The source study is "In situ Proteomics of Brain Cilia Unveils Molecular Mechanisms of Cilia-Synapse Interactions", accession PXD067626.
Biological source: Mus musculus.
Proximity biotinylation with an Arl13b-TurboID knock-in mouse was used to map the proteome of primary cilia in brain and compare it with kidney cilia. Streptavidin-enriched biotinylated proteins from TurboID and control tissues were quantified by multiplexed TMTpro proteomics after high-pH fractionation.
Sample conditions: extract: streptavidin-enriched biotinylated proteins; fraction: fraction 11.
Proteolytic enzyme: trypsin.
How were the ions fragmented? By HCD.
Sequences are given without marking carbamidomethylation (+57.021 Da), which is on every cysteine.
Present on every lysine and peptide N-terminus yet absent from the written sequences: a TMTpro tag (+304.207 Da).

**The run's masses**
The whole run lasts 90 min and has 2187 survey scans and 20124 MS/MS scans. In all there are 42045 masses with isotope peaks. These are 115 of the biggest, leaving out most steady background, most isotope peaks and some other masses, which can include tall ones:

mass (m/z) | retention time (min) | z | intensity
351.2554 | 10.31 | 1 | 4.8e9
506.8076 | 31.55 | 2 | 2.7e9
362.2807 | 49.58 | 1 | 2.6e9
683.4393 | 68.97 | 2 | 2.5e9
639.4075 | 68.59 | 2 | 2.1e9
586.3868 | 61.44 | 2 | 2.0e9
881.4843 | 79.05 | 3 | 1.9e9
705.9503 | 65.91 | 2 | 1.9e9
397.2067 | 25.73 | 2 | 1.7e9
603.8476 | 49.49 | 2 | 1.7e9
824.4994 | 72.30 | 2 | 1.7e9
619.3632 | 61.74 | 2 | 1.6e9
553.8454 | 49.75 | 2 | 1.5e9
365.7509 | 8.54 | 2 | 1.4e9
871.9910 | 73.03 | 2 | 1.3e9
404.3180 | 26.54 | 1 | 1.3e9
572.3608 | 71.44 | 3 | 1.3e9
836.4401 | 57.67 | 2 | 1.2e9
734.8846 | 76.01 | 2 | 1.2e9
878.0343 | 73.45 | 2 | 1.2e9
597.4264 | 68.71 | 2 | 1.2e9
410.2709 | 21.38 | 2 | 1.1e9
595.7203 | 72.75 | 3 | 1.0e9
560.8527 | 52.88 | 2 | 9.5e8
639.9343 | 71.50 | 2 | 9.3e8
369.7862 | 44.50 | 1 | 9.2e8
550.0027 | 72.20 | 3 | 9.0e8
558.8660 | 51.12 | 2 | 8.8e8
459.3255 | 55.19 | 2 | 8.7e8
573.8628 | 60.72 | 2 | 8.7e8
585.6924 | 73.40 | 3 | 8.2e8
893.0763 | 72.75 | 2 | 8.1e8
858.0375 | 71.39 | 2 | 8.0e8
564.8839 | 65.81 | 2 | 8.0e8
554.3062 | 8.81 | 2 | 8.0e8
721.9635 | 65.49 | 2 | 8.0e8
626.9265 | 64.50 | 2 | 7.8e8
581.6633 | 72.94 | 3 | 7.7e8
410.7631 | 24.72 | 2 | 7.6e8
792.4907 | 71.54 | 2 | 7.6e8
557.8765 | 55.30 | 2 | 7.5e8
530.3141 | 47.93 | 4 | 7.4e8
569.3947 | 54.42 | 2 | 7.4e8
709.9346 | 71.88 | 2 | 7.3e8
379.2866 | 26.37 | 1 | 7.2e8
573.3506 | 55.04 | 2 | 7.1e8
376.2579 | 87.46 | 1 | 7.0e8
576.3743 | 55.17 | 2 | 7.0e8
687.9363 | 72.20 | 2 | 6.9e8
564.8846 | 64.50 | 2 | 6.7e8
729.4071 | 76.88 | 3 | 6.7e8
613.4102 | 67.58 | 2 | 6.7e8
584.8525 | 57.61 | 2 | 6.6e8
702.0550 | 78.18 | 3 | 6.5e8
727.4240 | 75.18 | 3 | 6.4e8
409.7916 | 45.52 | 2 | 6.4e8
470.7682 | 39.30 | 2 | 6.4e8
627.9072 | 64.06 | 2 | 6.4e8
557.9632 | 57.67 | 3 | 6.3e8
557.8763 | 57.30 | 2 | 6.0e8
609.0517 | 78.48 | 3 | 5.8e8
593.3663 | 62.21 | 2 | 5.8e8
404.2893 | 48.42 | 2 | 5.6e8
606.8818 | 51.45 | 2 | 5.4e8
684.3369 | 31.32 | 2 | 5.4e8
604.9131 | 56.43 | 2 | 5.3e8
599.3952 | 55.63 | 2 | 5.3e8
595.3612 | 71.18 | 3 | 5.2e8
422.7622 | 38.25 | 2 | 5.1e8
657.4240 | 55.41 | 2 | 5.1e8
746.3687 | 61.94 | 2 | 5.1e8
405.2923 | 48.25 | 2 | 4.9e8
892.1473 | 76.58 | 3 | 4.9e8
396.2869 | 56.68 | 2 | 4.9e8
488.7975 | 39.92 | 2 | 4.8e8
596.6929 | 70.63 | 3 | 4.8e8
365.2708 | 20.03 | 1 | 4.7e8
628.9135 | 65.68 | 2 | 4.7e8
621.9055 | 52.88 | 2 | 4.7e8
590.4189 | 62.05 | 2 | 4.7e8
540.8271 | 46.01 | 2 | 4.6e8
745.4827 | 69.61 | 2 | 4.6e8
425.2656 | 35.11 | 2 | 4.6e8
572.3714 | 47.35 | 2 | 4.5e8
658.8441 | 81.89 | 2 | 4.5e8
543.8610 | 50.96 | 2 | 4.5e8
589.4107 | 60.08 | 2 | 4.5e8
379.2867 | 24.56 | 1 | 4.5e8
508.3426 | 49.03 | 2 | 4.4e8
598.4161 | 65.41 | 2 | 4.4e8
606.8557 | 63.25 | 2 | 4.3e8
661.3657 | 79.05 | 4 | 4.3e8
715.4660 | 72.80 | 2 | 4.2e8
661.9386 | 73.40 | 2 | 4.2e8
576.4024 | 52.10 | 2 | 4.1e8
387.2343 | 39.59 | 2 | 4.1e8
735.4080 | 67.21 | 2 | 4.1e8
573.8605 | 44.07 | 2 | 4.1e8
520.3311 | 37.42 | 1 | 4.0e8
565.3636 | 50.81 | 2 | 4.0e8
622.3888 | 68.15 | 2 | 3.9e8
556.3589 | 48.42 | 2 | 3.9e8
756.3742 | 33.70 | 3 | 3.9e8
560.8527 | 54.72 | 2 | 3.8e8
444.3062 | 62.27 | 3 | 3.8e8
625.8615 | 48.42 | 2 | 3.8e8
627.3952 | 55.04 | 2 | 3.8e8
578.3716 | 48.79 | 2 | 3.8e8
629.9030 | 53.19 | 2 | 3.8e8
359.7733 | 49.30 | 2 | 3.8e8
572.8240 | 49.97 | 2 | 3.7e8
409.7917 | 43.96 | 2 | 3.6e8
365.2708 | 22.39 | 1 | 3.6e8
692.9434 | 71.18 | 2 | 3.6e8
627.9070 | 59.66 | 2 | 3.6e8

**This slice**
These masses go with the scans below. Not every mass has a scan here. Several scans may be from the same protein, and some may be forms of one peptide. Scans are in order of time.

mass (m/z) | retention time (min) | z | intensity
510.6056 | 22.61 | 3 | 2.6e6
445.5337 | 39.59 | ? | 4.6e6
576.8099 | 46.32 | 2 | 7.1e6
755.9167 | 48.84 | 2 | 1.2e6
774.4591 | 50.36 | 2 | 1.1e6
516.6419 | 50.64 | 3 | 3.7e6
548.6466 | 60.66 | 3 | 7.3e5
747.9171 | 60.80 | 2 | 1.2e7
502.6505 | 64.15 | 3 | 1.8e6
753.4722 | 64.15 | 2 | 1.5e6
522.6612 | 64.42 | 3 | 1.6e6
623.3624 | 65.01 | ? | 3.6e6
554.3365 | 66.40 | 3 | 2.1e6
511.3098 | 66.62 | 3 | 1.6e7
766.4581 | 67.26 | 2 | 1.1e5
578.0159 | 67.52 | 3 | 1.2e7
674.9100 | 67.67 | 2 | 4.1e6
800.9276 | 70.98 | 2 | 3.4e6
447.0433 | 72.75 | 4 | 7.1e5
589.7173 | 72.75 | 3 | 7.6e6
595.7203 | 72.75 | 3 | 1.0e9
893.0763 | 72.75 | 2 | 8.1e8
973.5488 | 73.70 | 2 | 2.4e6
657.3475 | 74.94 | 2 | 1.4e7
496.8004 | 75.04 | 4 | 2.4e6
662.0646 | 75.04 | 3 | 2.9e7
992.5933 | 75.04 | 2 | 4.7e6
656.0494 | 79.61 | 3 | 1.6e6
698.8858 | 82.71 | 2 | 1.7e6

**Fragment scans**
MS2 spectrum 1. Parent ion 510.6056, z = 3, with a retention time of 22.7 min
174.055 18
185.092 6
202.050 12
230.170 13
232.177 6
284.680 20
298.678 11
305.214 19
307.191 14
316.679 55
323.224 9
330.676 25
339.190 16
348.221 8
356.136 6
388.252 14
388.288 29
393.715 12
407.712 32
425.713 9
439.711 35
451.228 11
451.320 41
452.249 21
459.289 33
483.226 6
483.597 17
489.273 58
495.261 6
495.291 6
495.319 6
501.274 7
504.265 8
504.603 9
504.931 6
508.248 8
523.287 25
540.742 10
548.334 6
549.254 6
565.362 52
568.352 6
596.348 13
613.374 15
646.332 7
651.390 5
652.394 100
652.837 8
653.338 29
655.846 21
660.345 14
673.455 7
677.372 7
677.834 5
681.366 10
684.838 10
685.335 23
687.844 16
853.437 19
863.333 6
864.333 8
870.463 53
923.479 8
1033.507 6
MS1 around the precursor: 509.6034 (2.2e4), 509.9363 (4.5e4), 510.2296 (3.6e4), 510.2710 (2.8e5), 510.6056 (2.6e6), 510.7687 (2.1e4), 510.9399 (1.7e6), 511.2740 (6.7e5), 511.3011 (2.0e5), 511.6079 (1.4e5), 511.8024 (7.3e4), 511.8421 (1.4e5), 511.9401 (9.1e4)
Fragment matches: y1 +K 451.320 | y2 +N 565.362 | y3 +S 652.394 | y4 +W[Dioxidation] 870.463 | y5^2 +H 504.265 | b1 +M[Oxidation] 452.249 | b2 +A 523.287 | b3 +H 660.345 | b3^2 330.676 | b4^2 +W[Dioxidation] 439.711 | b5^2 +S 483.226 | y2-NH3 548.334 | y4-NH3 853.437 | y5-H2O^2 495.261 | b2-CH4SO 459.289 | b3-CH4SO 596.348 | a2 495.291 | parent-CH4SO^3 489.273 | parent-H2O^3 504.603 | parent-NH3^3 504.931 | whole tag 305.214
Best candidate: M[Oxidation]AHW[Dioxidation]SNK
Probability correct: 0.90
Could also be: none close
Source protein: Glutathione S-transferase Mu 1 (Gstm1, P10649)

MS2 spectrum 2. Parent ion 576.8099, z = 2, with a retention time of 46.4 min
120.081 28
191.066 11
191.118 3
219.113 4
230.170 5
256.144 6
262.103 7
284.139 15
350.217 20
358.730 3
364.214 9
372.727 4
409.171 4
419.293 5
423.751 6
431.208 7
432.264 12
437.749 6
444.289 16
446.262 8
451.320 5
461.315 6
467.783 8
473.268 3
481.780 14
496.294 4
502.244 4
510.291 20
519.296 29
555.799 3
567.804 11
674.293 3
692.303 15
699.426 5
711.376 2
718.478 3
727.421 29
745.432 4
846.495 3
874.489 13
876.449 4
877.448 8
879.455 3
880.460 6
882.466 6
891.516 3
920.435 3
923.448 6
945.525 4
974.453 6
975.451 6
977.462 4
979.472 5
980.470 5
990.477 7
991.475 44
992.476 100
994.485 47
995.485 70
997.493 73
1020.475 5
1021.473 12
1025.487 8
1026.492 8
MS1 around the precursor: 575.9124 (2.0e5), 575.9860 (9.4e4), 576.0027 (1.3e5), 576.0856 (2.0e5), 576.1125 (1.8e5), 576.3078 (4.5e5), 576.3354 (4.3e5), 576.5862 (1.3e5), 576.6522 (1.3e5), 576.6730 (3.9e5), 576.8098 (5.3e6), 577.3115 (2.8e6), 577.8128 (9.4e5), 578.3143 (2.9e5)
Fragment matches: y2 +GD 191.066 | y3 +A 262.103 | y4 +F 409.171 | y6 +PW 692.303 | b1 +R 461.315 | b4 +PWF 891.516 | b4^2 446.262 | b5^2 +A 481.780 | b6^2 +G 510.291 | y6-H2O 674.293 | b3-NH3 727.421 | b4-NH3 874.489 | b4-NH3^2 437.749 | b5-NH3 945.525 | b5-NH3^2 473.268 | parent-H2O^2 567.804 | internal PWF 431.208 | internal PWFA 502.244 | immonium F 120.081
Best candidate: RPWFAGD
Probability correct: 0.95
Could also be: none close
Source protein: Glutathione S-transferase Mu 1 (Gstm1, P10649) (or a close relative)

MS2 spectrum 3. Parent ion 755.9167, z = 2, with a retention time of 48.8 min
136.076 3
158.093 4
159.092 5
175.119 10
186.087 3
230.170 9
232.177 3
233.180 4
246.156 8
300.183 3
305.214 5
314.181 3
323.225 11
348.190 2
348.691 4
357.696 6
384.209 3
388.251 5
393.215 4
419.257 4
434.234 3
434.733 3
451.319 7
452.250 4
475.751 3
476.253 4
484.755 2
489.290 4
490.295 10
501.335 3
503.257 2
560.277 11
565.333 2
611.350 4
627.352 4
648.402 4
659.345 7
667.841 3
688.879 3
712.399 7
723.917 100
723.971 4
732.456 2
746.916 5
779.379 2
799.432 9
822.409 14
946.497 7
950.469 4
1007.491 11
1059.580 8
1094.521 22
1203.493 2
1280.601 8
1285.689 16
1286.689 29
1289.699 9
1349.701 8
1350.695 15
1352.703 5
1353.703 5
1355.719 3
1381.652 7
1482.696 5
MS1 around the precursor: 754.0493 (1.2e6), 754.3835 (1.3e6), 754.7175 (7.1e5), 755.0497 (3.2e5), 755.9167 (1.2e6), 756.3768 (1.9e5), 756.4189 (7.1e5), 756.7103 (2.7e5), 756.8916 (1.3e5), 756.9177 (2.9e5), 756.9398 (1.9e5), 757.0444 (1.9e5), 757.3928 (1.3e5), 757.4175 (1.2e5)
Fragment matches: y1 +K 451.319 | y2 +C 611.350 | y5 +FST 946.497 | y6 +L 1059.580 | b1 +M[Oxidation] 452.250 | b2 +L 565.333 | b3 +F 712.399 | b4 +S 799.432 | b2-CH4SO 501.335 | b3-CH4SO 648.402 | parent-CH4SO^2 723.917 | parent-H2O^2 746.916 | whole tag 305.214
Best candidate: M[Oxidation]LFSTCK
Probability correct: 0.90
Could also be: none close
Source protein: Peroxisomal carnitine O-octanoyltransferase (Crot, Q9DC50)

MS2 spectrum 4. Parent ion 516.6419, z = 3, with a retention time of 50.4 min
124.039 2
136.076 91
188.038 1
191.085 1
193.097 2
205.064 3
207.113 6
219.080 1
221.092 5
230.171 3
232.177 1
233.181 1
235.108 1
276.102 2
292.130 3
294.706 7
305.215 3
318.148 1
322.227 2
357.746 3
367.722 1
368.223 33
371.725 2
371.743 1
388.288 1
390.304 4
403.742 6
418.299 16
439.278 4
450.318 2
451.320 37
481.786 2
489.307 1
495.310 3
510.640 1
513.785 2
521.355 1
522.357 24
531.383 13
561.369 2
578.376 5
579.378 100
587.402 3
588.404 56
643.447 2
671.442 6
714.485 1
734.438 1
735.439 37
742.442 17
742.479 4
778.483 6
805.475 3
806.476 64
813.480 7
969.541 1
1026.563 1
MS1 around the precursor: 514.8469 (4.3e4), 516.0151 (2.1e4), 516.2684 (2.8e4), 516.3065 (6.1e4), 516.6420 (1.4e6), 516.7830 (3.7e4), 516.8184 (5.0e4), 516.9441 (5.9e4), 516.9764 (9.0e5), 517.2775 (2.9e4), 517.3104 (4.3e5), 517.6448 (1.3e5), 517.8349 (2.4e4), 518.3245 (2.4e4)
Fragment matches: y1 +K 451.320 | y2 +A 522.357 | y3 +G 579.378 | y4 +Y 742.442 | y4^2 371.725 | y5 +A 813.480 | b1 +I 418.299 | b2 +I 531.383 | b3 +G 588.404 | b4 +M[Oxidation] 735.439 | b5 +A 806.476 | b6 +Y 969.541 | b7 +G 1026.563 | y3-H2O 561.369 | b4-CH4SO 671.442 | b5-CH4SO 742.479 | a1 390.304 | a5 778.483 | parent-CH4SO^3 495.310 | parent-H2O^3 510.640 | internal M[Oxidation]A-CO 191.085 | internal YG-CO 193.097 | internal GM[Oxidation] 205.064 | internal AY-CO 207.113 | internal M[Oxidation]A 219.080 | internal YG 221.092 | internal AY 235.108 | internal GM[Oxidation]A 276.102 | internal AYG 292.130 | internal IGM[Oxidation] 318.148 | immonium Y 136.076 | whole tag 305.215
Best candidate: IIGM[Oxidation]AYGAK
Probability correct: 0.99
Could also be: none close
Source protein: ATP synthase F(0) complex subunit e, mitochondrial (Atp5me, Q06185)

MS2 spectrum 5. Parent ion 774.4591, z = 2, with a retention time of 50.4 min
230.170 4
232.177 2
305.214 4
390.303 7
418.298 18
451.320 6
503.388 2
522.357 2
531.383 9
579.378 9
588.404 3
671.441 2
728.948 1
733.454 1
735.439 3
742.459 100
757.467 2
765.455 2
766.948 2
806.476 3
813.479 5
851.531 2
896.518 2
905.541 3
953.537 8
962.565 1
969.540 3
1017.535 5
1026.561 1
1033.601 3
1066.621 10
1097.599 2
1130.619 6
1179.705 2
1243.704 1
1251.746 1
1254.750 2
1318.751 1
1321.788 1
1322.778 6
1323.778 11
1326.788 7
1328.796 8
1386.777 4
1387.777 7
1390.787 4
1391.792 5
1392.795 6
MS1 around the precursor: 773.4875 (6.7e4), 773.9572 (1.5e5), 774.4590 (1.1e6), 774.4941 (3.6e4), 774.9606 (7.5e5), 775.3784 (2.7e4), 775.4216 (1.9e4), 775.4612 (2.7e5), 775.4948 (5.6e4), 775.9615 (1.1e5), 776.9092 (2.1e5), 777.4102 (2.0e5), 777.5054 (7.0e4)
The same neutral mass as scan 4, in a different charge state and at about the same time. The peaks in common include scan 4's b4, b5, b6, b7, y1, y2, y3 and y5.
Fragment matches: y1 +K 451.320 | y2 +A 522.357 | y3 +G 579.378 | y5 +AY 813.479 | y7 +GM[Oxidation] 1017.535 | y8 +I 1130.619 | b1 +I 418.298 | b2 +I 531.383 | b3 +G 588.404 | b4 +M[Oxidation] 735.439 | b5 +A 806.476 | b6 +Y 969.540 | b7 +G 1026.561 | b8 +A 1097.599 | y6-CH4SO 896.518 | y7-CH4SO 953.537 | y8-CH4SO 1066.621 | b4-CH4SO 671.441 | b6-CH4SO 905.541 | b7-CH4SO 962.565 | b8-CH4SO 1033.601 | a1 390.303 | a2 503.388 | parent-CH4SO^2 742.459 | parent-H2O^2 765.455 | whole tag 305.214
Best candidate: IIGM[Oxidation]AYGAK
Probability correct: 0.99
Could also be: none close
Source protein: ATP synthase F(0) complex subunit e, mitochondrial (Atp5me, Q06185)

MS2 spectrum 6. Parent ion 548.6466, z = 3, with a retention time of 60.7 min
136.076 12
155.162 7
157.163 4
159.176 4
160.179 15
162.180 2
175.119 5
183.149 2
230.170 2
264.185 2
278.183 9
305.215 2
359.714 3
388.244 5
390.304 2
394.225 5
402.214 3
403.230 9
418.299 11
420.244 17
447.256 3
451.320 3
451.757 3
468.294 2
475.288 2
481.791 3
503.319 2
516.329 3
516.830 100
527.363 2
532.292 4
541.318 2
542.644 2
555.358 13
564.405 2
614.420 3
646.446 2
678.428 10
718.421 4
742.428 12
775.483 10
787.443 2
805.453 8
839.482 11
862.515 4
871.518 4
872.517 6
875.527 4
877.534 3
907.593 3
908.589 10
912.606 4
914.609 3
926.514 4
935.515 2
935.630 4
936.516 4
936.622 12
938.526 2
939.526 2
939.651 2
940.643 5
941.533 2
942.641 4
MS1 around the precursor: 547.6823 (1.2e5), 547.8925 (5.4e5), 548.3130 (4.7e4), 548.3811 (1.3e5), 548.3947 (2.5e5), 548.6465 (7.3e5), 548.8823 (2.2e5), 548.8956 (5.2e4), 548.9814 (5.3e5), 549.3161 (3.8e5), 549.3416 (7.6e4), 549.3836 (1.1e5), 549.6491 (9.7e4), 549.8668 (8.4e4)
Fragment matches: y1 +R 175.119 | y4 +PM[Oxidation]L 532.292 | y6 +PL 742.428 | y7 +P 839.482 | y7^2 420.244 | y8 +S 926.514 | b1 +I 418.299 | b2 +H 555.358 | b2^2 278.183 | b3 +Y 718.421 | b3^2 359.714 | b4 +S 805.453 | b4^2 403.230 | b5^2 +P 451.757 | y4-CH4SO 468.294 | y6-CH4SO 678.428 | y7-CH4SO 775.483 | y7-CH4SO^2 388.244 | y8-CH4SO 862.515 | b4-H2O 787.443 | b4-H2O^2 394.225 | a1 390.304 | a2 527.363 | parent-H2O^3 542.644 | immonium Y 136.076 | whole tag 305.215
Best candidate: IHYSPPLPM[Oxidation]LR
Probability correct: 0.99
Could also be: none close
Source protein: Amine oxidase [flavin-containing] B (Maob, Q8BW75)

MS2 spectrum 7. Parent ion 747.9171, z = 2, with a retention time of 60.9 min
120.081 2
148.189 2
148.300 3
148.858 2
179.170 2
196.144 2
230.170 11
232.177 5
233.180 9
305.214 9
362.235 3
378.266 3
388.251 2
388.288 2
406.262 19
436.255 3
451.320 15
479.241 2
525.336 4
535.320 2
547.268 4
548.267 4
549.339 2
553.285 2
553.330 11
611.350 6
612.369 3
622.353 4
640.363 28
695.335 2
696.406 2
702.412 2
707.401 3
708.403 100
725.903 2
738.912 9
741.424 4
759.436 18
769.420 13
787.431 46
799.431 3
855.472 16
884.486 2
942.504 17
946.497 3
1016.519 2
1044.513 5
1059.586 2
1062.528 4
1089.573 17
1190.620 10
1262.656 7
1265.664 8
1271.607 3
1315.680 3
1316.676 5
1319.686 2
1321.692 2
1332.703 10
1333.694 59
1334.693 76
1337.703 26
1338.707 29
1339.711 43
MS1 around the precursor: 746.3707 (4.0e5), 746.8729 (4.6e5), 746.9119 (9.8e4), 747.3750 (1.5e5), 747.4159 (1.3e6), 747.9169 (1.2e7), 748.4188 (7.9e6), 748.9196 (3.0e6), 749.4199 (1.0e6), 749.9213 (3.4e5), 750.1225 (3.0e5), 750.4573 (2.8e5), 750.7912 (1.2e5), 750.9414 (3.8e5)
Compared with scan 3, the neutral mass is about 16.00 Da lighter. Recurring here: scan 3's y1, y2, y5 and y6. Shifted by that mass: that scan's b1 to 436.255, b2 to 549.339, b3 to 696.406.
Fragment matches: y1 +K 451.320 | y2 +C 611.350 | y4 +ST 799.431 | y5 +F 946.497 | y6 +L 1059.586 | b1 +M 436.255 | b2 +L 549.339 | b3 +F 696.406 | b5 +ST 884.486 | b6 +C 1044.513 | a6 1016.519 | parent-H2O^2 738.912 | immonium F 120.081 | whole tag 305.214
Best candidate: MLFSTCK
Probability correct: 0.90
Could also be: none close
Source protein: Peroxisomal carnitine O-octanoyltransferase (Crot, Q9DC50)

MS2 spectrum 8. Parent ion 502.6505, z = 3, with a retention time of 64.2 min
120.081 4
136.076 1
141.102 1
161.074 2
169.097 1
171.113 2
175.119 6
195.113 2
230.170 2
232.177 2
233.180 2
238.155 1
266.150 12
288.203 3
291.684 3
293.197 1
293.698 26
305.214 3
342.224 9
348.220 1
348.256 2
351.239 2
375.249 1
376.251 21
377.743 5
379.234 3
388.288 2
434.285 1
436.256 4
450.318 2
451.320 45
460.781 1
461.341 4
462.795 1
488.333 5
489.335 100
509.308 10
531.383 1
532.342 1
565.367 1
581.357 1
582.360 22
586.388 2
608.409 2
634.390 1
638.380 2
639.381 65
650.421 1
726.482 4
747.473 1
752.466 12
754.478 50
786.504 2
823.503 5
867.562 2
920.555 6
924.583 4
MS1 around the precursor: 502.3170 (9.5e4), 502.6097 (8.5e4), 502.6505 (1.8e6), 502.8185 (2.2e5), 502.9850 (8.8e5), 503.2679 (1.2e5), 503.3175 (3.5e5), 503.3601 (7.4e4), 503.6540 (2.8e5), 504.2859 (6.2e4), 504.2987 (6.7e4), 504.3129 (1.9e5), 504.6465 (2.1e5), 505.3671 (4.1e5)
Fragment matches: y1 +K 451.320 | y2 +M 582.360 | y2^2 291.684 | y3 +G 639.381 | y4 +L 752.466 | y5 +A 823.503 | y6 +P 920.555 | y6^2 460.781 | y7^2 +P 509.308 | b1 +A 376.251 | b2 +I 489.335 | b3 +P 586.388 | b5 +PA 754.478 | b6 +L 867.562 | b7 +G 924.583 | a1 348.256 | a2 461.341 | a5 726.482 | internal PA-CO 141.102 | internal PA 169.097 | internal LG 171.113 | internal PP 195.113 | internal PPA 266.150 | internal IPPA 379.234 | internal PPALG 436.256 | whole tag 305.214
Best candidate: AIPPALGMK
Probability correct: 0.99
Could also be: none close
Source protein: Amine oxidase [flavin-containing] B (Maob, Q8BW75)

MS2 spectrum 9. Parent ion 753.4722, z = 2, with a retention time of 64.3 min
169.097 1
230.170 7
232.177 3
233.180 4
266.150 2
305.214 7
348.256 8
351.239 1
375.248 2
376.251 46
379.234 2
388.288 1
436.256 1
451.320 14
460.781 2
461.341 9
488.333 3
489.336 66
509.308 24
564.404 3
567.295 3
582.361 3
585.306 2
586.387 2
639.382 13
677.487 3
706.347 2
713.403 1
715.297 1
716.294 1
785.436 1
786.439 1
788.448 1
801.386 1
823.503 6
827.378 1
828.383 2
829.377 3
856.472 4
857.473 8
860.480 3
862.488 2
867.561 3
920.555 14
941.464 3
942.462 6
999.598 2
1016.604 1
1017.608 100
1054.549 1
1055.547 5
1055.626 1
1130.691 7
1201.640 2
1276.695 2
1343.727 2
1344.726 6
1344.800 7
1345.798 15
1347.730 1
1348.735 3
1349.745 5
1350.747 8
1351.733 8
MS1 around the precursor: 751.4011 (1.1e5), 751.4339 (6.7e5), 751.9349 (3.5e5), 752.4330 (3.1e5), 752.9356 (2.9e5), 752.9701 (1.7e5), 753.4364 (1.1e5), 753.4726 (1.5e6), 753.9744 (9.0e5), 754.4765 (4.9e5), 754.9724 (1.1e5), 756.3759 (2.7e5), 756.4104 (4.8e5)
Same neutral mass as scan 8, at another charge and at about the same time. The peaks in common include scan 8's b6, y1, y2, y3, y5, y6, y6^2 and y7^2.
Fragment matches: y1 +K 451.320 | y2 +M 582.361 | y3 +G 639.382 | y5 +AL 823.503 | y6 +P 920.555 | y6^2 460.781 | y7 +P 1017.608 | y7^2 509.308 | y8 +I 1130.691 | b1 +A 376.251 | b2 +I 489.336 | b3 +P 586.387 | b6 +PAL 867.561 | b8 +GM 1055.626 | a1 348.256 | a2 461.341 | internal PA 169.097 | internal PPA 266.150 | internal IPPA 379.234 | internal PPALG 436.256 | internal PPALGM 567.295 | whole tag 305.214
Best candidate: AIPPALGMK
Probability correct: 0.99
Could also be: none close
Source protein: Amine oxidase [flavin-containing] B (Maob, Q8BW75)

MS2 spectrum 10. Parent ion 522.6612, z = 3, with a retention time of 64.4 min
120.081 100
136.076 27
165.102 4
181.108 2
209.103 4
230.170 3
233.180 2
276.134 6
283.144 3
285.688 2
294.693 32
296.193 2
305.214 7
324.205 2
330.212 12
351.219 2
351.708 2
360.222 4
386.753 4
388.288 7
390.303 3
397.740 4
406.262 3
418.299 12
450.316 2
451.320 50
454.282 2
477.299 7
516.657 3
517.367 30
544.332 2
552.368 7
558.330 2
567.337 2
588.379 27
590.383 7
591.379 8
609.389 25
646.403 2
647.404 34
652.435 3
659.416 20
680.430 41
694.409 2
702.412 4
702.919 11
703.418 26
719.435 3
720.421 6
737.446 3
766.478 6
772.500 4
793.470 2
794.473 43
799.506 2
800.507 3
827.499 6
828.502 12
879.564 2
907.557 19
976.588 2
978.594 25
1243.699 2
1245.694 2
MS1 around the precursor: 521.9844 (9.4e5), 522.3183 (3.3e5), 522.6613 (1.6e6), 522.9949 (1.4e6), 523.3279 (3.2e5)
Fragment matches: y1 +K 451.320 | y2 +H 588.379 | y2^2 294.693 | y3 +A 659.416 | y3^2 330.212 | y4 +L 772.500 | y4^2 386.753 | y6 +GF 976.588 | b1 +T 406.262 | b2 +A 477.299 | b3 +L 590.383 | b4 +G 647.404 | b5 +F 794.473 | b6 +L 907.557 | b7 +A 978.594 | b8^2 +H 558.330 | a5 766.478 | a6 879.564 | parent-H2O^3 516.657 | internal AH-CO 181.108 | internal AH 209.103 | immonium F 120.081 | whole tag 305.214
Best candidate: TALGFLAHK
Probability correct: 0.99
Could also be: none close
Source protein: Amine oxidase [flavin-containing] B (Maob, Q8BW75)

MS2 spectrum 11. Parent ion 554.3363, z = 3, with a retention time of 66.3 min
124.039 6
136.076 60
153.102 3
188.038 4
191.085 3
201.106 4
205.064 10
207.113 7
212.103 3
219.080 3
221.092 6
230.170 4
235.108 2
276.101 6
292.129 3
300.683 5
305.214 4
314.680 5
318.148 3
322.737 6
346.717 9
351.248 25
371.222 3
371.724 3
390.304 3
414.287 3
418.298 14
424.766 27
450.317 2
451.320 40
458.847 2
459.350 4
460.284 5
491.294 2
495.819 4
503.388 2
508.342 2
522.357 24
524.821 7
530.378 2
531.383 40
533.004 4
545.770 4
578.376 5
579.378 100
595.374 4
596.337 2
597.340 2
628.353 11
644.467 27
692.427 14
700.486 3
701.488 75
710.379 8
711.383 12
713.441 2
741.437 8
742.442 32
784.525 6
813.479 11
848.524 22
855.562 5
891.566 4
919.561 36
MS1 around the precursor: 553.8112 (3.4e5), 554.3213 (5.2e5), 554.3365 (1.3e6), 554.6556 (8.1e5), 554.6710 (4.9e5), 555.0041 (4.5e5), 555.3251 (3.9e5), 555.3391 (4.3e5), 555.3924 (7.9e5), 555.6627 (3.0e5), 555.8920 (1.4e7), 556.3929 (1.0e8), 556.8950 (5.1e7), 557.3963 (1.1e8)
Relative to scan 4, the neutral mass is about 113.08 Da heavier. The peaks in common include that scan's b1, b2, y1, y2, y3, y4, y4^2 and y5. Shifted by that mass: that scan's b3 to 701.488 (b4 here), b4 to 848.524 (b5 here), b5 to 919.561 (b6 here).
Fragment matches: y1 +K 451.320 | y2 +A 522.357 | y3 +G 579.378 | y4 +Y 742.442 | y4^2 371.724 | y5 +A 813.479 | b1 +L 418.298 | b2 +I 531.383 | b3 +I 644.467 | b4 +G 701.488 | b5 +M[Oxidation] 848.524 | b6 +A 919.561 | b5-CH4SO 784.525 | b6-CH4SO 855.562 | a1 390.304 | a2 503.388 | a6 891.566 | parent-CH4SO^3 533.004 | internal M[Oxidation]A-CO 191.085 | internal GM[Oxidation] 205.064 | internal AY-CO 207.113 | internal M[Oxidation]A 219.080 | internal YG 221.092 | internal AY 235.108 | internal GM[Oxidation]A 276.101 | internal AYG 292.129 | internal IGM[Oxidation] 318.148 | immonium Y 136.076 | whole tag 305.214
Best candidate: LIIGM[Oxidation]AYGAK
Probability correct: 0.99
Could also be: none close
Source protein: ATP synthase F(0) complex subunit e, mitochondrial (Atp5me, Q06185)

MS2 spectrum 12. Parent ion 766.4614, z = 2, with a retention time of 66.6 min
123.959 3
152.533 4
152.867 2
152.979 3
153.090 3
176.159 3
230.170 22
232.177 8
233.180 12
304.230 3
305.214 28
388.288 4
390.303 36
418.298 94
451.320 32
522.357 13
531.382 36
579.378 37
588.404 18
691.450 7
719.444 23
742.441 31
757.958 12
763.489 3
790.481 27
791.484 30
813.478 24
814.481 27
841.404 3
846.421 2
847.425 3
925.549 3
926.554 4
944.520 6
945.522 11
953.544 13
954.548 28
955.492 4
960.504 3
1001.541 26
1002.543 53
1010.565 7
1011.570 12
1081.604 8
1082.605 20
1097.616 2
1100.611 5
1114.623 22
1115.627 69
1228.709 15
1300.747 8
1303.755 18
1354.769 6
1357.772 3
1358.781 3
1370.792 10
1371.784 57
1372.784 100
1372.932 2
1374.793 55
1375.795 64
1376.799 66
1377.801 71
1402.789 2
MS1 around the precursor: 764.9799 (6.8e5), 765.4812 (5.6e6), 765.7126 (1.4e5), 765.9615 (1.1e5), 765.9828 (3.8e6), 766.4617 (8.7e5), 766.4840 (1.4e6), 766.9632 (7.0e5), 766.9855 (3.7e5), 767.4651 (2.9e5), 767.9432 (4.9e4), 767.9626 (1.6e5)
Relative to scan 5, the neutral mass is about 16.00 Da lighter. Shared peaks include scan 5's b1, b2, b3, y1, y2, y3 and y5. Shifted by that mass: that scan's b4 to 719.444, b5 to 790.481, b6 to 953.544, b7 to 1010.565, b8 to 1081.604.
Fragment matches: y1 +K 451.320 | y2 +A 522.357 | y3 +G 579.378 | y4 +Y 742.441 | y5 +A 813.478 | y6 +M 944.520 | y7 +G 1001.541 | y8 +I 1114.623 | b1 +I 418.298 | b2 +I 531.382 | b3 +G 588.404 | b4 +M 719.444 | b5 +A 790.481 | b6 +Y 953.544 | b7 +G 1010.565 | b8 +A 1081.604 | a1 390.303 | a4 691.450 | a6 925.549 | whole tag 305.214
Best candidate: IIGMAYGAK
Probability correct: 0.99
Could also be: none close
Source protein: ATP synthase F(0) complex subunit e, mitochondrial (Atp5me, Q06185)

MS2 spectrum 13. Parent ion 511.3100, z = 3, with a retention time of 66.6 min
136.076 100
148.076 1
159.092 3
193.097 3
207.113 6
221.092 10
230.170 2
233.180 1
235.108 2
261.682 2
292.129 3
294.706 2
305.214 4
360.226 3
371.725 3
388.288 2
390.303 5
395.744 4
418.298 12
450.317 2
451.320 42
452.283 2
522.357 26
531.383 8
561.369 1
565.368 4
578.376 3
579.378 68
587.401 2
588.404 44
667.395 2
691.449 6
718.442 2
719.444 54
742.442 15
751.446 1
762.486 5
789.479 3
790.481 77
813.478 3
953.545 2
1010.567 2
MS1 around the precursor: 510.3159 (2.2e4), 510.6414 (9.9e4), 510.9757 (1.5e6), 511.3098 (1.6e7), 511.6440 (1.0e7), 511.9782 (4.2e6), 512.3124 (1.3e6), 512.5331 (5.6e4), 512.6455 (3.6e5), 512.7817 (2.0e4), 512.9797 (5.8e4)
Same neutral mass as scan 12, at another charge and at about the same time. Shared peaks include scan 12's b5, b6, b7, y1, y2, y3, y4 and y5.
Fragment matches: y1 +K 451.320 | y2 +A 522.357 | y2^2 261.682 | y3 +G 579.378 | y4 +Y 742.442 | y4^2 371.725 | y5 +A 813.478 | b1 +I 418.298 | b2 +I 531.383 | b3 +G 588.404 | b4 +M 719.444 | b5 +A 790.481 | b6 +Y 953.545 | b7 +G 1010.567 | y3-H2O 561.369 | a1 390.303 | a4 691.449 | a5 762.486 | internal YG-CO 193.097 | internal AY-CO 207.113 | internal YG 221.092 | internal AY 235.108 | internal AYG 292.129 | immonium Y 136.076 | whole tag 305.214
Best candidate: IIGMAYGAK
Probability correct: 0.99
Could also be: none close
Source protein: ATP synthase F(0) complex subunit e, mitochondrial (Atp5me, Q06185)

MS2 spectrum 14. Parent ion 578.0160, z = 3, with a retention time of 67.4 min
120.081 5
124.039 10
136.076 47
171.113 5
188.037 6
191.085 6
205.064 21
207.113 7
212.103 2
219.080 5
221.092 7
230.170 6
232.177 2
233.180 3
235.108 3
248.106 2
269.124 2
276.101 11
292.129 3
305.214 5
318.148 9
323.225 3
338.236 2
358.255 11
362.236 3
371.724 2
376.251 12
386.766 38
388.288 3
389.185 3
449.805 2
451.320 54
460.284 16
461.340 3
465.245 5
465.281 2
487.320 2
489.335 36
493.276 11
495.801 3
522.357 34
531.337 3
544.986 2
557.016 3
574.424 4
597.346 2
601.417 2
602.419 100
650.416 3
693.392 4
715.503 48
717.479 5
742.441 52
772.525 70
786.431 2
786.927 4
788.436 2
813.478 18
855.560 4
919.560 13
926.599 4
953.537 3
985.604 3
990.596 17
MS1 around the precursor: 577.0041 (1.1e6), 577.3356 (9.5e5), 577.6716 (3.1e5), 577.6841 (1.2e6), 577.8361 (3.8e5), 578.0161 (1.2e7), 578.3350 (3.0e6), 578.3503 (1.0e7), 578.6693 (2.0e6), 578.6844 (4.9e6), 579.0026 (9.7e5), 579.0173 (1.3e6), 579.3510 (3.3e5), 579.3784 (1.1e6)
Relative to scan 11, the neutral mass is about 71.04 Da heavier. Shared peaks include that scan's y1, y2, y4, y4^2 and y5. Moved by the same mass: scan 11's b1 to 489.335 (b2 here), b2 to 602.419 (b3 here), b3 to 715.503 (b4 here), b4 to 772.525 (b5 here), b5 to 919.560 (b6 here).
Fragment matches: y1 +K 451.320 | y2 +A 522.357 | y4 +YG 742.441 | y4^2 371.724 | y5 +A 813.478 | b1 +A 376.251 | b2 +L 489.335 | b3 +I 602.419 | b4 +I 715.503 | b5 +G 772.525 | b6 +M[Oxidation] 919.560 | b7 +A 990.596 | y7-CH4SO 953.537 | b6-CH4SO 855.560 | b7-CH4SO 926.599 | a2 461.340 | a3 574.424 | internal IG 171.113 | internal M[Oxidation]A-CO 191.085 | internal GM[Oxidation] 205.064 | internal AY-CO 207.113 | internal M[Oxidation]A 219.080 | internal YG 221.092 | internal AY 235.108 | internal GM[Oxidation]A 276.101 | internal AYG 292.129 | internal IGM[Oxidation] 318.148 | internal IGM[Oxidation]A 389.185 | immonium Y 136.076 | whole tag 305.214
Best candidate: ALIIGM[Oxidation]AYGAK
Probability correct: 0.99
Could also be: none close
Source protein: ATP synthase F(0) complex subunit e, mitochondrial (Atp5me, Q06185)

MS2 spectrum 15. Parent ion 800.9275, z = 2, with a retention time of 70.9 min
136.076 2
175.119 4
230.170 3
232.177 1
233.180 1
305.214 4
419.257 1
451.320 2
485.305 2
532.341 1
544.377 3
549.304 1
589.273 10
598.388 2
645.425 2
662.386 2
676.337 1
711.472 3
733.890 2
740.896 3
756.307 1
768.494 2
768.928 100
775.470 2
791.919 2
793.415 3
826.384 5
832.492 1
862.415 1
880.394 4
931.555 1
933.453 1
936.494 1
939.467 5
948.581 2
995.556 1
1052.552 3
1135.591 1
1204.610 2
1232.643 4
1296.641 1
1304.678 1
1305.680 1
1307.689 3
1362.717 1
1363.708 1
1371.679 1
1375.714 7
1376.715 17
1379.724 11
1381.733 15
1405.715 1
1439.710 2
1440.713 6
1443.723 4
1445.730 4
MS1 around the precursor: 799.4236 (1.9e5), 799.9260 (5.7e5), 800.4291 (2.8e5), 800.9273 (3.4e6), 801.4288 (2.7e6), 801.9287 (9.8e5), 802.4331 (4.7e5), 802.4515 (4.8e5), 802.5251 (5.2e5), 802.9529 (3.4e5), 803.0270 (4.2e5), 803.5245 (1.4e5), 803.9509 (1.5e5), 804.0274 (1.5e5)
Fragment matches: y1 +R 175.119 | y6 826.384 | y7 +L 939.467 | y8 +I 1052.552 | b2 +PM[Oxidation] 549.304 | b3 +I 662.386 | b4 +L 775.470 | b5 +G 832.492 | b6 +Y 995.556 | y4-NH3 589.273 | y9-CH4SO 1135.591 | b2-CH4SO 485.305 | b3-CH4SO 598.388 | b4-CH4SO 711.472 | b5-CH4SO 768.494 | b6-CH4SO 931.555 | parent-CH4SO^2 768.928 | parent-H2O^2 791.919 | immonium Y 136.076 | whole tag 305.214
Best candidate: PM[Oxidation]ILGYW[Dioxidation]NVR
Probability correct: 0.30
Could also be: P[Oxidation]MILGYW[Dioxidation]NVR - 0.10; something unlisted - 0.60
Same sequence; the site is what is uncertain.
Source protein: Glutathione S-transferase Mu 1 (Gstm1, P10649), if the peptide is right

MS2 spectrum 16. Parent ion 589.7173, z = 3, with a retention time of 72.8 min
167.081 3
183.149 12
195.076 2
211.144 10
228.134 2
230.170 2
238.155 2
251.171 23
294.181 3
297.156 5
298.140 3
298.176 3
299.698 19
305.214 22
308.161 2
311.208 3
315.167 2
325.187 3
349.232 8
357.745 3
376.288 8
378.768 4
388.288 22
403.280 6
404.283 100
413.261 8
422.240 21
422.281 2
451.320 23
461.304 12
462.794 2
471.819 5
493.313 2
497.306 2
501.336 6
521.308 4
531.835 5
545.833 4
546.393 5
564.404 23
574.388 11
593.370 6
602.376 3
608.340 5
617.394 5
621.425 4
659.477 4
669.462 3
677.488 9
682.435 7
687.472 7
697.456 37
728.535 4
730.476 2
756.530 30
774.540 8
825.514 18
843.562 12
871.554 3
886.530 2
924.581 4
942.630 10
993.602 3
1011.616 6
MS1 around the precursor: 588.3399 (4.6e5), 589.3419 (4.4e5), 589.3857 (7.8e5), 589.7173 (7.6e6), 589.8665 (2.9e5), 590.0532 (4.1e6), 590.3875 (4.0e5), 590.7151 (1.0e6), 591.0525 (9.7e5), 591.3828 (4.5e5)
Fragment matches: none
Best candidate: unknown

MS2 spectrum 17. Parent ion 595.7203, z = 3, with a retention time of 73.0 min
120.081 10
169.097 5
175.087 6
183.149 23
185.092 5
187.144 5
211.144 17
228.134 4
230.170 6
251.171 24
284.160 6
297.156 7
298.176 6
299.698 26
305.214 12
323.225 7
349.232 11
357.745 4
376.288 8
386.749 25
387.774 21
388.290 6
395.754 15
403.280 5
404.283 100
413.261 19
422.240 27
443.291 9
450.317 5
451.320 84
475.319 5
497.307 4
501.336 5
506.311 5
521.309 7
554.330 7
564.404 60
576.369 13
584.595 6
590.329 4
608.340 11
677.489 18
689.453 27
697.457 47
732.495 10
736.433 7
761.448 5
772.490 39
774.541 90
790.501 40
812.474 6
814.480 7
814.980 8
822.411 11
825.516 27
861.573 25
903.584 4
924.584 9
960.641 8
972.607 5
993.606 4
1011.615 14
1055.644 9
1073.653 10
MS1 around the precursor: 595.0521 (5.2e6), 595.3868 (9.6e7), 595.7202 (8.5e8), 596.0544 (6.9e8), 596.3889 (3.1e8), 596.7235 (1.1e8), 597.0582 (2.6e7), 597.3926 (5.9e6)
Fragment matches: y1 +K 451.320 | y2 +I 564.404 | y3 +L 677.489 | y4 +P 774.541 | y4^2 387.774 | y5 +S 861.573 | y6 +V 960.641 | b1 +V 404.283 | b2 +P 501.336 | b4 +PV 697.457 | b5 +Q 825.516 | b6 +V 924.584 | b7 +S 1011.615 | b7-H2O 993.606 | a1 376.288 | internal PL-CO 183.149 | internal SP 185.092 | internal PL 211.144 | internal VQ 228.134 | internal VSP 284.160 | internal SPL 298.176 | internal PPVQ 422.240 | internal PPVQV 521.309 | internal PPVQVS 608.340 | whole tag 305.214
Best candidate: VPPVQVSPLIK
Probability correct: 0.99
Could also be: none close
Source protein: ATP synthase F(0) complex subunit e, mitochondrial (Atp5me, Q06185)

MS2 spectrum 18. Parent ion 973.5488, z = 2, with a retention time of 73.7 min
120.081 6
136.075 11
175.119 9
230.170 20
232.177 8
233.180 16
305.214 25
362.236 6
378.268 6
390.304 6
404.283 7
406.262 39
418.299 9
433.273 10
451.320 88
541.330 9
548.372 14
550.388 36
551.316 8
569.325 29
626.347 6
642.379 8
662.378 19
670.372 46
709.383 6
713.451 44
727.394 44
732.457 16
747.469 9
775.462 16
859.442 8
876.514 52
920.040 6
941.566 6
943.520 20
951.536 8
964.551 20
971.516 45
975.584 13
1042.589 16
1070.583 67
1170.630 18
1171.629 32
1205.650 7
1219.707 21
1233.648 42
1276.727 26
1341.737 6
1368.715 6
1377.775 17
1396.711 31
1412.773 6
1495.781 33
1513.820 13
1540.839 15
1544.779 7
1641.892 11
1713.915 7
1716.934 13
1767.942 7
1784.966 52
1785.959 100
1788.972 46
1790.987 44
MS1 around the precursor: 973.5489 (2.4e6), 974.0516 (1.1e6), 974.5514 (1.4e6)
Fragment matches: y1 +K 451.320 | y2 +V 550.388 | y3 +Y 713.451 | y4 +Y 876.514 | y5 +V 975.584 | y7 +PF 1219.707 | y8 +G 1276.727 | y9 +T 1377.775 | y10 +Y 1540.839 | b1 +T 406.262 | b2 +Y 569.325 | b3 +T 670.372 | b4 +G 727.394 | b6 +PF 971.516 | b7 +V 1070.583 | b8 +Y 1233.648 | b9 +Y 1396.711 | b10 +V 1495.781 | b2-H2O 551.316 | b4-H2O 709.383 | a1 378.268 | a2 541.330 | a3 642.379 | a6 943.520 | a7 1042.589 | a8 1205.650 | a9 1368.715 | parent-H2O^2 964.551 | immonium F 120.081 | immonium Y 136.075 | whole tag 305.214
Best candidate: TYTGPFVYYVK
Probability correct: 0.99
Could also be: none close
Source protein: Spermatogenesis-associated protein 2 (Spata2, Q8K004)

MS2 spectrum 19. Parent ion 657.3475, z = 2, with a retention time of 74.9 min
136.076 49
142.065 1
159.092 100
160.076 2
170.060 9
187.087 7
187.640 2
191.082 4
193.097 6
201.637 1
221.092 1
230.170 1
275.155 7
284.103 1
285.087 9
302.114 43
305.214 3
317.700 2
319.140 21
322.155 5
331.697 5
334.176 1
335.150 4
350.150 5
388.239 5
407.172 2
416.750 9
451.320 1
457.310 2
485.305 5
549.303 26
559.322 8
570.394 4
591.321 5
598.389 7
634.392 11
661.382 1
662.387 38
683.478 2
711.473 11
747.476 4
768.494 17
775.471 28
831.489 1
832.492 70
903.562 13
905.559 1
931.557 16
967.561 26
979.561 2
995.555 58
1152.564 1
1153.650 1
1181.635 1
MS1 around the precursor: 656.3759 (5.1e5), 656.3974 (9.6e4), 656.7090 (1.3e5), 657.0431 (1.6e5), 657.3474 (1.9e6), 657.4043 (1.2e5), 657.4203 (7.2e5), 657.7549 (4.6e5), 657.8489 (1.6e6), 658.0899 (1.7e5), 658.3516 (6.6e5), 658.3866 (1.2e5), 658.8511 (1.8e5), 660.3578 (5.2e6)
Fragment matches: y2 +WN 319.140 | b2 +PM[Oxidation] 549.303 | b3 +I 662.387 | b4 +L 775.471 | b5 +G 832.492 | b6 +Y 995.555 | b7 +W 1181.635 | y2-NH3 302.114 | b2-CH4SO 485.305 | b3-CH4SO 598.389 | b4-CH4SO 711.473 | b5-CH4SO 768.494 | b6-CH4SO 931.557 | a3 634.392 | a4 747.476 | a6 967.561 | internal GY-CO 193.097 | internal GY 221.092 | internal YW-CO 322.155 | internal LGY 334.176 | internal YW 350.150 | internal GYW 407.172 | immonium Y 136.076 | immonium W 159.092 | whole tag 305.214
Best candidate: PM[Oxidation]ILGYWN
Probability correct: 0.85
Could also be: P[Oxidation]MILGYWN - 0.15
Same sequence; the site is what is uncertain.
Source protein: Glutathione S-transferase Mu 1 (Gstm1, P10649)

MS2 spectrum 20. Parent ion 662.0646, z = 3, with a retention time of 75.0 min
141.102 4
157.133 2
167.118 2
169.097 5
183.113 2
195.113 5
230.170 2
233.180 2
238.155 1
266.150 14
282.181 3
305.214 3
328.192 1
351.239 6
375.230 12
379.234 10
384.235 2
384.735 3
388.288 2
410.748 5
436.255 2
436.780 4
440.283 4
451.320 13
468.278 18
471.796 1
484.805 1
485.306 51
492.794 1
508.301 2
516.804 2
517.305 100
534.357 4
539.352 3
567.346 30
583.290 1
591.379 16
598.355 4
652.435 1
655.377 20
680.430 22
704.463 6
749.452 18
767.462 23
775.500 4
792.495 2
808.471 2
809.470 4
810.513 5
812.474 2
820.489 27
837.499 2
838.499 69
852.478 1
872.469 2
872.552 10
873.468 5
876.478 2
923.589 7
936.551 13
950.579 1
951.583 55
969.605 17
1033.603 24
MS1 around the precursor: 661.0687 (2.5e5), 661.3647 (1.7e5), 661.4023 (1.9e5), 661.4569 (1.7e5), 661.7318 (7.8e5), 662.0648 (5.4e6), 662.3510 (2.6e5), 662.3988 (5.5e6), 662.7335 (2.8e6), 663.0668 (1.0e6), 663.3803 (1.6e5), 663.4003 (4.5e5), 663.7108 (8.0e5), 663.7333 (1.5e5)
Fragment matches: y1 +K 451.320 | y2 +M[Oxidation] 598.355 | y3 +G 655.377 | y3^2 328.192 | y4^2 +L 384.735 | y6 +PA 936.551 | y7 +P 1033.603 | y7^2 517.305 | b1 +Y 468.278 | b2 +V 567.346 | b3 +I 680.430 | b4 +S 767.462 | b5 +A 838.499 | b6 +I 951.583 | y2-CH4SO 534.357 | y3-CH4SO 591.379 | y4-CH4SO 704.463 | y5-CH4SO 775.500 | y6-CH4SO 872.552 | y7-CH4SO 969.605 | y7-CH4SO^2 485.306 | b4-H2O 749.452 | b5-H2O 820.489 | a1 440.283 | a2 539.352 | a3 652.435 | a6 923.589 | internal PA-CO 141.102 | internal PP-CO 167.118 | internal PA 169.097 | internal PP 195.113 | internal PPA 266.150 | internal AIP 282.181 | internal AIPP 379.234 | internal PPALG 436.255 | internal PPALGM[Oxidation] 583.290 | whole tag 305.214
Best candidate: YVISAIPPALGM[Oxidation]K
Probability correct: 0.99
Could also be: none close
Source protein: Amine oxidase [flavin-containing] B (Maob, Q8BW75)

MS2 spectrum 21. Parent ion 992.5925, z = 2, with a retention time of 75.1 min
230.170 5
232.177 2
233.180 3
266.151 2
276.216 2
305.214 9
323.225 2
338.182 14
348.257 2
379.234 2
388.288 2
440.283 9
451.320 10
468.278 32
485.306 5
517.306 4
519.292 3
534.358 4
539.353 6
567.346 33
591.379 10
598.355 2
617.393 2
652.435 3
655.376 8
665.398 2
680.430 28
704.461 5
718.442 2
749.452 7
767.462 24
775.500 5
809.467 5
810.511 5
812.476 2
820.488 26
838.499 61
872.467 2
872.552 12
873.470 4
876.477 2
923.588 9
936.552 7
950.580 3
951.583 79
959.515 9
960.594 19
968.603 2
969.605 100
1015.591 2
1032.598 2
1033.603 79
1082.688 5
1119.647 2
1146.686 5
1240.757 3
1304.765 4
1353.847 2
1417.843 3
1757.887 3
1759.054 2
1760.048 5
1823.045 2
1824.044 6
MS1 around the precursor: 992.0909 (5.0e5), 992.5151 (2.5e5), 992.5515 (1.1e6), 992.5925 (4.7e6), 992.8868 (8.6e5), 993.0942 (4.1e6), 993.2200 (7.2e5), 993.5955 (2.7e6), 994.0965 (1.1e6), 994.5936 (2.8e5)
Same neutral mass as scan 20, at another charge and at about the same time. The peaks in common include that scan's b5, b6, y1, y2, y3, y6, y7 and y7^2.
Fragment matches: y1 +K 451.320 | y2 +M[Oxidation] 598.355 | y3 +G 655.376 | y6 +PAL 936.552 | y7 +P 1033.603 | y7^2 517.306 | y8 +I 1146.686 | y10 +SA 1304.765 | y11 +I 1417.843 | b1 +Y 468.278 | b2 +V 567.346 | b3 +I 680.430 | b4 +S 767.462 | b5 +A 838.499 | b6 +I 951.583 | y2-CH4SO 534.358 | y3-CH4SO 591.379 | y4-CH4SO 704.461 | y5-CH4SO 775.500 | y6-CH4SO 872.552 | y7-CH4SO 969.605 | y7-CH4SO^2 485.306 | y8-CH4SO 1082.688 | y10-CH4SO 1240.757 | y11-CH4SO 1353.847 | b4-H2O 749.452 | b5-H2O 820.488 | a1 440.283 | a2 539.353 | a3 652.435 | a6 923.588 | parent-CH4SO^2 960.594 | internal PPA 266.151 | internal AIPP 379.234 | whole tag 305.214
Best candidate: YVISAIPPALGM[Oxidation]K
Probability correct: 0.99
Could also be: none close
Source protein: Amine oxidase [flavin-containing] B (Maob, Q8BW75)

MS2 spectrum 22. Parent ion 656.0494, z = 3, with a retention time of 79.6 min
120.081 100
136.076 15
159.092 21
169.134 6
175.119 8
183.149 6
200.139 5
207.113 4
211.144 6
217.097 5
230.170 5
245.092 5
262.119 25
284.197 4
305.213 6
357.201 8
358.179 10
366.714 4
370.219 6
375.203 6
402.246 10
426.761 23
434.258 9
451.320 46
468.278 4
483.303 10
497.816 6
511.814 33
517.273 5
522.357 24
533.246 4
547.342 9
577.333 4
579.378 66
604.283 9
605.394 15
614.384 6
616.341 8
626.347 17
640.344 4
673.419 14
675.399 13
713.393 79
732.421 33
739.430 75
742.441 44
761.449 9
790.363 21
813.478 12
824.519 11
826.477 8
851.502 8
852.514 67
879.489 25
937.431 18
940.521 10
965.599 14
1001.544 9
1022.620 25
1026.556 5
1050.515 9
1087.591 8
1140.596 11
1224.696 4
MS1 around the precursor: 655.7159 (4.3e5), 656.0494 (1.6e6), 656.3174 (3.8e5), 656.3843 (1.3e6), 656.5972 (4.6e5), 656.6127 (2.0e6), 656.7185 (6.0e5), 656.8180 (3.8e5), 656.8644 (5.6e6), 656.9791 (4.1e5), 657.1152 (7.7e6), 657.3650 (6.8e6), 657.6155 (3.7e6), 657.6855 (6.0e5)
Compared with scan 12, the neutral mass is about 434.22 Da heavier. The peaks in common include that scan's y1, y2, y3, y4, y5 and y7. Shifted by that mass: scan 12's b1 to 852.514 (b5 here), b2 to 965.599 (b6 here), b3 to 1022.620 (b7 here), b5 to 1224.696 (b9 here).
Fragment matches: y1 +K 451.320 | y2 +A 522.357 | y3 +G 579.378 | y4 +Y 742.441 | y5 +A 813.478 | y7 +GM 1001.544 | b1 +Y 468.278 | b3 +SA 626.347 | b4 +L 739.430 | b5 +I 852.514 | b6 +I 965.599 | b7 +G 1022.620 | b9 +MA 1224.696 | a5 824.519 | internal IIG 284.197 | immonium Y 136.076 | whole tag 305.213
Best candidate: YSALIIGMAYGAK
Probability correct: 0.99
Could also be: none close
Source protein: ATP synthase F(0) complex subunit e, mitochondrial (Atp5me, Q06185)

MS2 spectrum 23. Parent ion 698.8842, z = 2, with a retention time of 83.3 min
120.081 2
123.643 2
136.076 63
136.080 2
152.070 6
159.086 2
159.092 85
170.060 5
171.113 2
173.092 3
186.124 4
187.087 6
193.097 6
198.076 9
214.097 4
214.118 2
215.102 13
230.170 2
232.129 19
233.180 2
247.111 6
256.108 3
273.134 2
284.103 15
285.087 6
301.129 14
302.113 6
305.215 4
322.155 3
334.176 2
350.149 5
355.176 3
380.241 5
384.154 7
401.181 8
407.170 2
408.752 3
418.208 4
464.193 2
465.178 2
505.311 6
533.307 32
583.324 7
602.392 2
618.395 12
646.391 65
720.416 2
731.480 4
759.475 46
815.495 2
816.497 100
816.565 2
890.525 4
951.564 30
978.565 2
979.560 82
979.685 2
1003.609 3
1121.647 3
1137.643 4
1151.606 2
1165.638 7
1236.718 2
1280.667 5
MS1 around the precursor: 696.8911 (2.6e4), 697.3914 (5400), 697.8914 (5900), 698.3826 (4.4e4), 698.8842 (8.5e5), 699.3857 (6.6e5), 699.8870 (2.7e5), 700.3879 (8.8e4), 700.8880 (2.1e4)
Fragment matches: y2 +NV 232.129 | y3 +W 418.208 | b2 +PM 533.307 | b3 +I 646.391 | b4 +L 759.475 | b5 +G 816.497 | b6 +Y 979.560 | b7 +W 1165.638 | y2-H2O 214.118 | y2-NH3 215.102 | y3-NH3 401.181 | a2 505.311 | a3 618.395 | a4 731.480 | a6 951.564 | a7 1137.643 | internal LG 171.113 | internal WN-CO 273.134 | internal WN 301.129 | internal YW-CO 322.155 | internal LGY 334.176 | internal YW 350.149 | internal GYW 407.170 | internal YWN 464.193 | immonium Y 136.076 | immonium W 159.092 | whole tag 305.215
Best candidate: PMILGYWNV
Probability correct: 0.99
Could also be: none close
Source protein: Glutathione S-transferase Mu 1 (Gstm1, P10649)

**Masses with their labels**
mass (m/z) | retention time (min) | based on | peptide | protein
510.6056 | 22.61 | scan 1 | M[Oxidation]AHW[Dioxidation]SNK | Gstm1
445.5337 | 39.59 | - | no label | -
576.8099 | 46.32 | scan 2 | RPWFAGD | Gstm1 (or a close relative)
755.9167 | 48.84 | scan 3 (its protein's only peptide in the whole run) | M[Oxidation]LFSTCK | Crot (rests on one peptide)
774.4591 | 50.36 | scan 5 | IIGM[Oxidation]AYGAK | Atp5me
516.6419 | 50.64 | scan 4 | IIGM[Oxidation]AYGAK | Atp5me
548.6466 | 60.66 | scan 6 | IHYSPPLPM[Oxidation]LR | Maob
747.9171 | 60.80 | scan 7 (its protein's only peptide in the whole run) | MLFSTCK | Crot (rests on one peptide)
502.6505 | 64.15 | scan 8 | AIPPALGMK | Maob
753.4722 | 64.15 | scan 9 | AIPPALGMK | Maob
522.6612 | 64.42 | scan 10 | TALGFLAHK | Maob
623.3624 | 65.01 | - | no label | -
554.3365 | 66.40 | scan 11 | LIIGM[Oxidation]AYGAK | Atp5me
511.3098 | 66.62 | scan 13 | IIGMAYGAK | Atp5me
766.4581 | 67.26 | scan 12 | IIGMAYGAK | Atp5me
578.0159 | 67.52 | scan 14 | ALIIGM[Oxidation]AYGAK | Atp5me
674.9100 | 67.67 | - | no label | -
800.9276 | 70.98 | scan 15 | PM[Oxidation]ILGYW[Dioxidation]NVR (only a guess) | Gstm1, if the peptide is right
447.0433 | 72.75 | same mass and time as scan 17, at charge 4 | VPPVQVSPLIK | Atp5me
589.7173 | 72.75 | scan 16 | no label | -
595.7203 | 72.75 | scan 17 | VPPVQVSPLIK | Atp5me
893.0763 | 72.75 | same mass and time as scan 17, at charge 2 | VPPVQVSPLIK | Atp5me
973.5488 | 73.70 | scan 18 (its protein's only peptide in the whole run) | TYTGPFVYYVK | Spata2 (rests on one peptide)
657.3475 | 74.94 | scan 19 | PM[Oxidation]ILGYWN (site uncertain) | Gstm1
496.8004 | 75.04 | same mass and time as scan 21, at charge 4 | YVISAIPPALGM[Oxidation]K | Maob
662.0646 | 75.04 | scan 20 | YVISAIPPALGM[Oxidation]K | Maob
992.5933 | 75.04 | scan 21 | YVISAIPPALGM[Oxidation]K | Maob
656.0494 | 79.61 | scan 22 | YSALIIGMAYGAK | Atp5me
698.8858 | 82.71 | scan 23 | PMILGYWNV | Gstm1

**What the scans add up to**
- Scans 1, 2, 19 and 23: 4 peptides of Glutathione S-transferase Mu 1 (Gstm1, P10649). These scans cover residues 2-10, 145-151 and 212-218 of its 218 residues. 1 of the peptides could also come from a close relative. Scan 15 may belong here too.
- Scans 4, 5, 11, 12, 13, 14, 17 and 22: 5 peptides of ATP synthase F(0) complex subunit e, mitochondrial (Atp5me, Q06185). These scans cover residues 2-12 and 16-28 of its 71 residues.
- Scans 6, 8, 9, 10, 20 and 21: 4 peptides of Amine oxidase [flavin-containing] B (Maob, Q8BW75). These scans cover residues 259-282 and 505-513 of its 520 residues.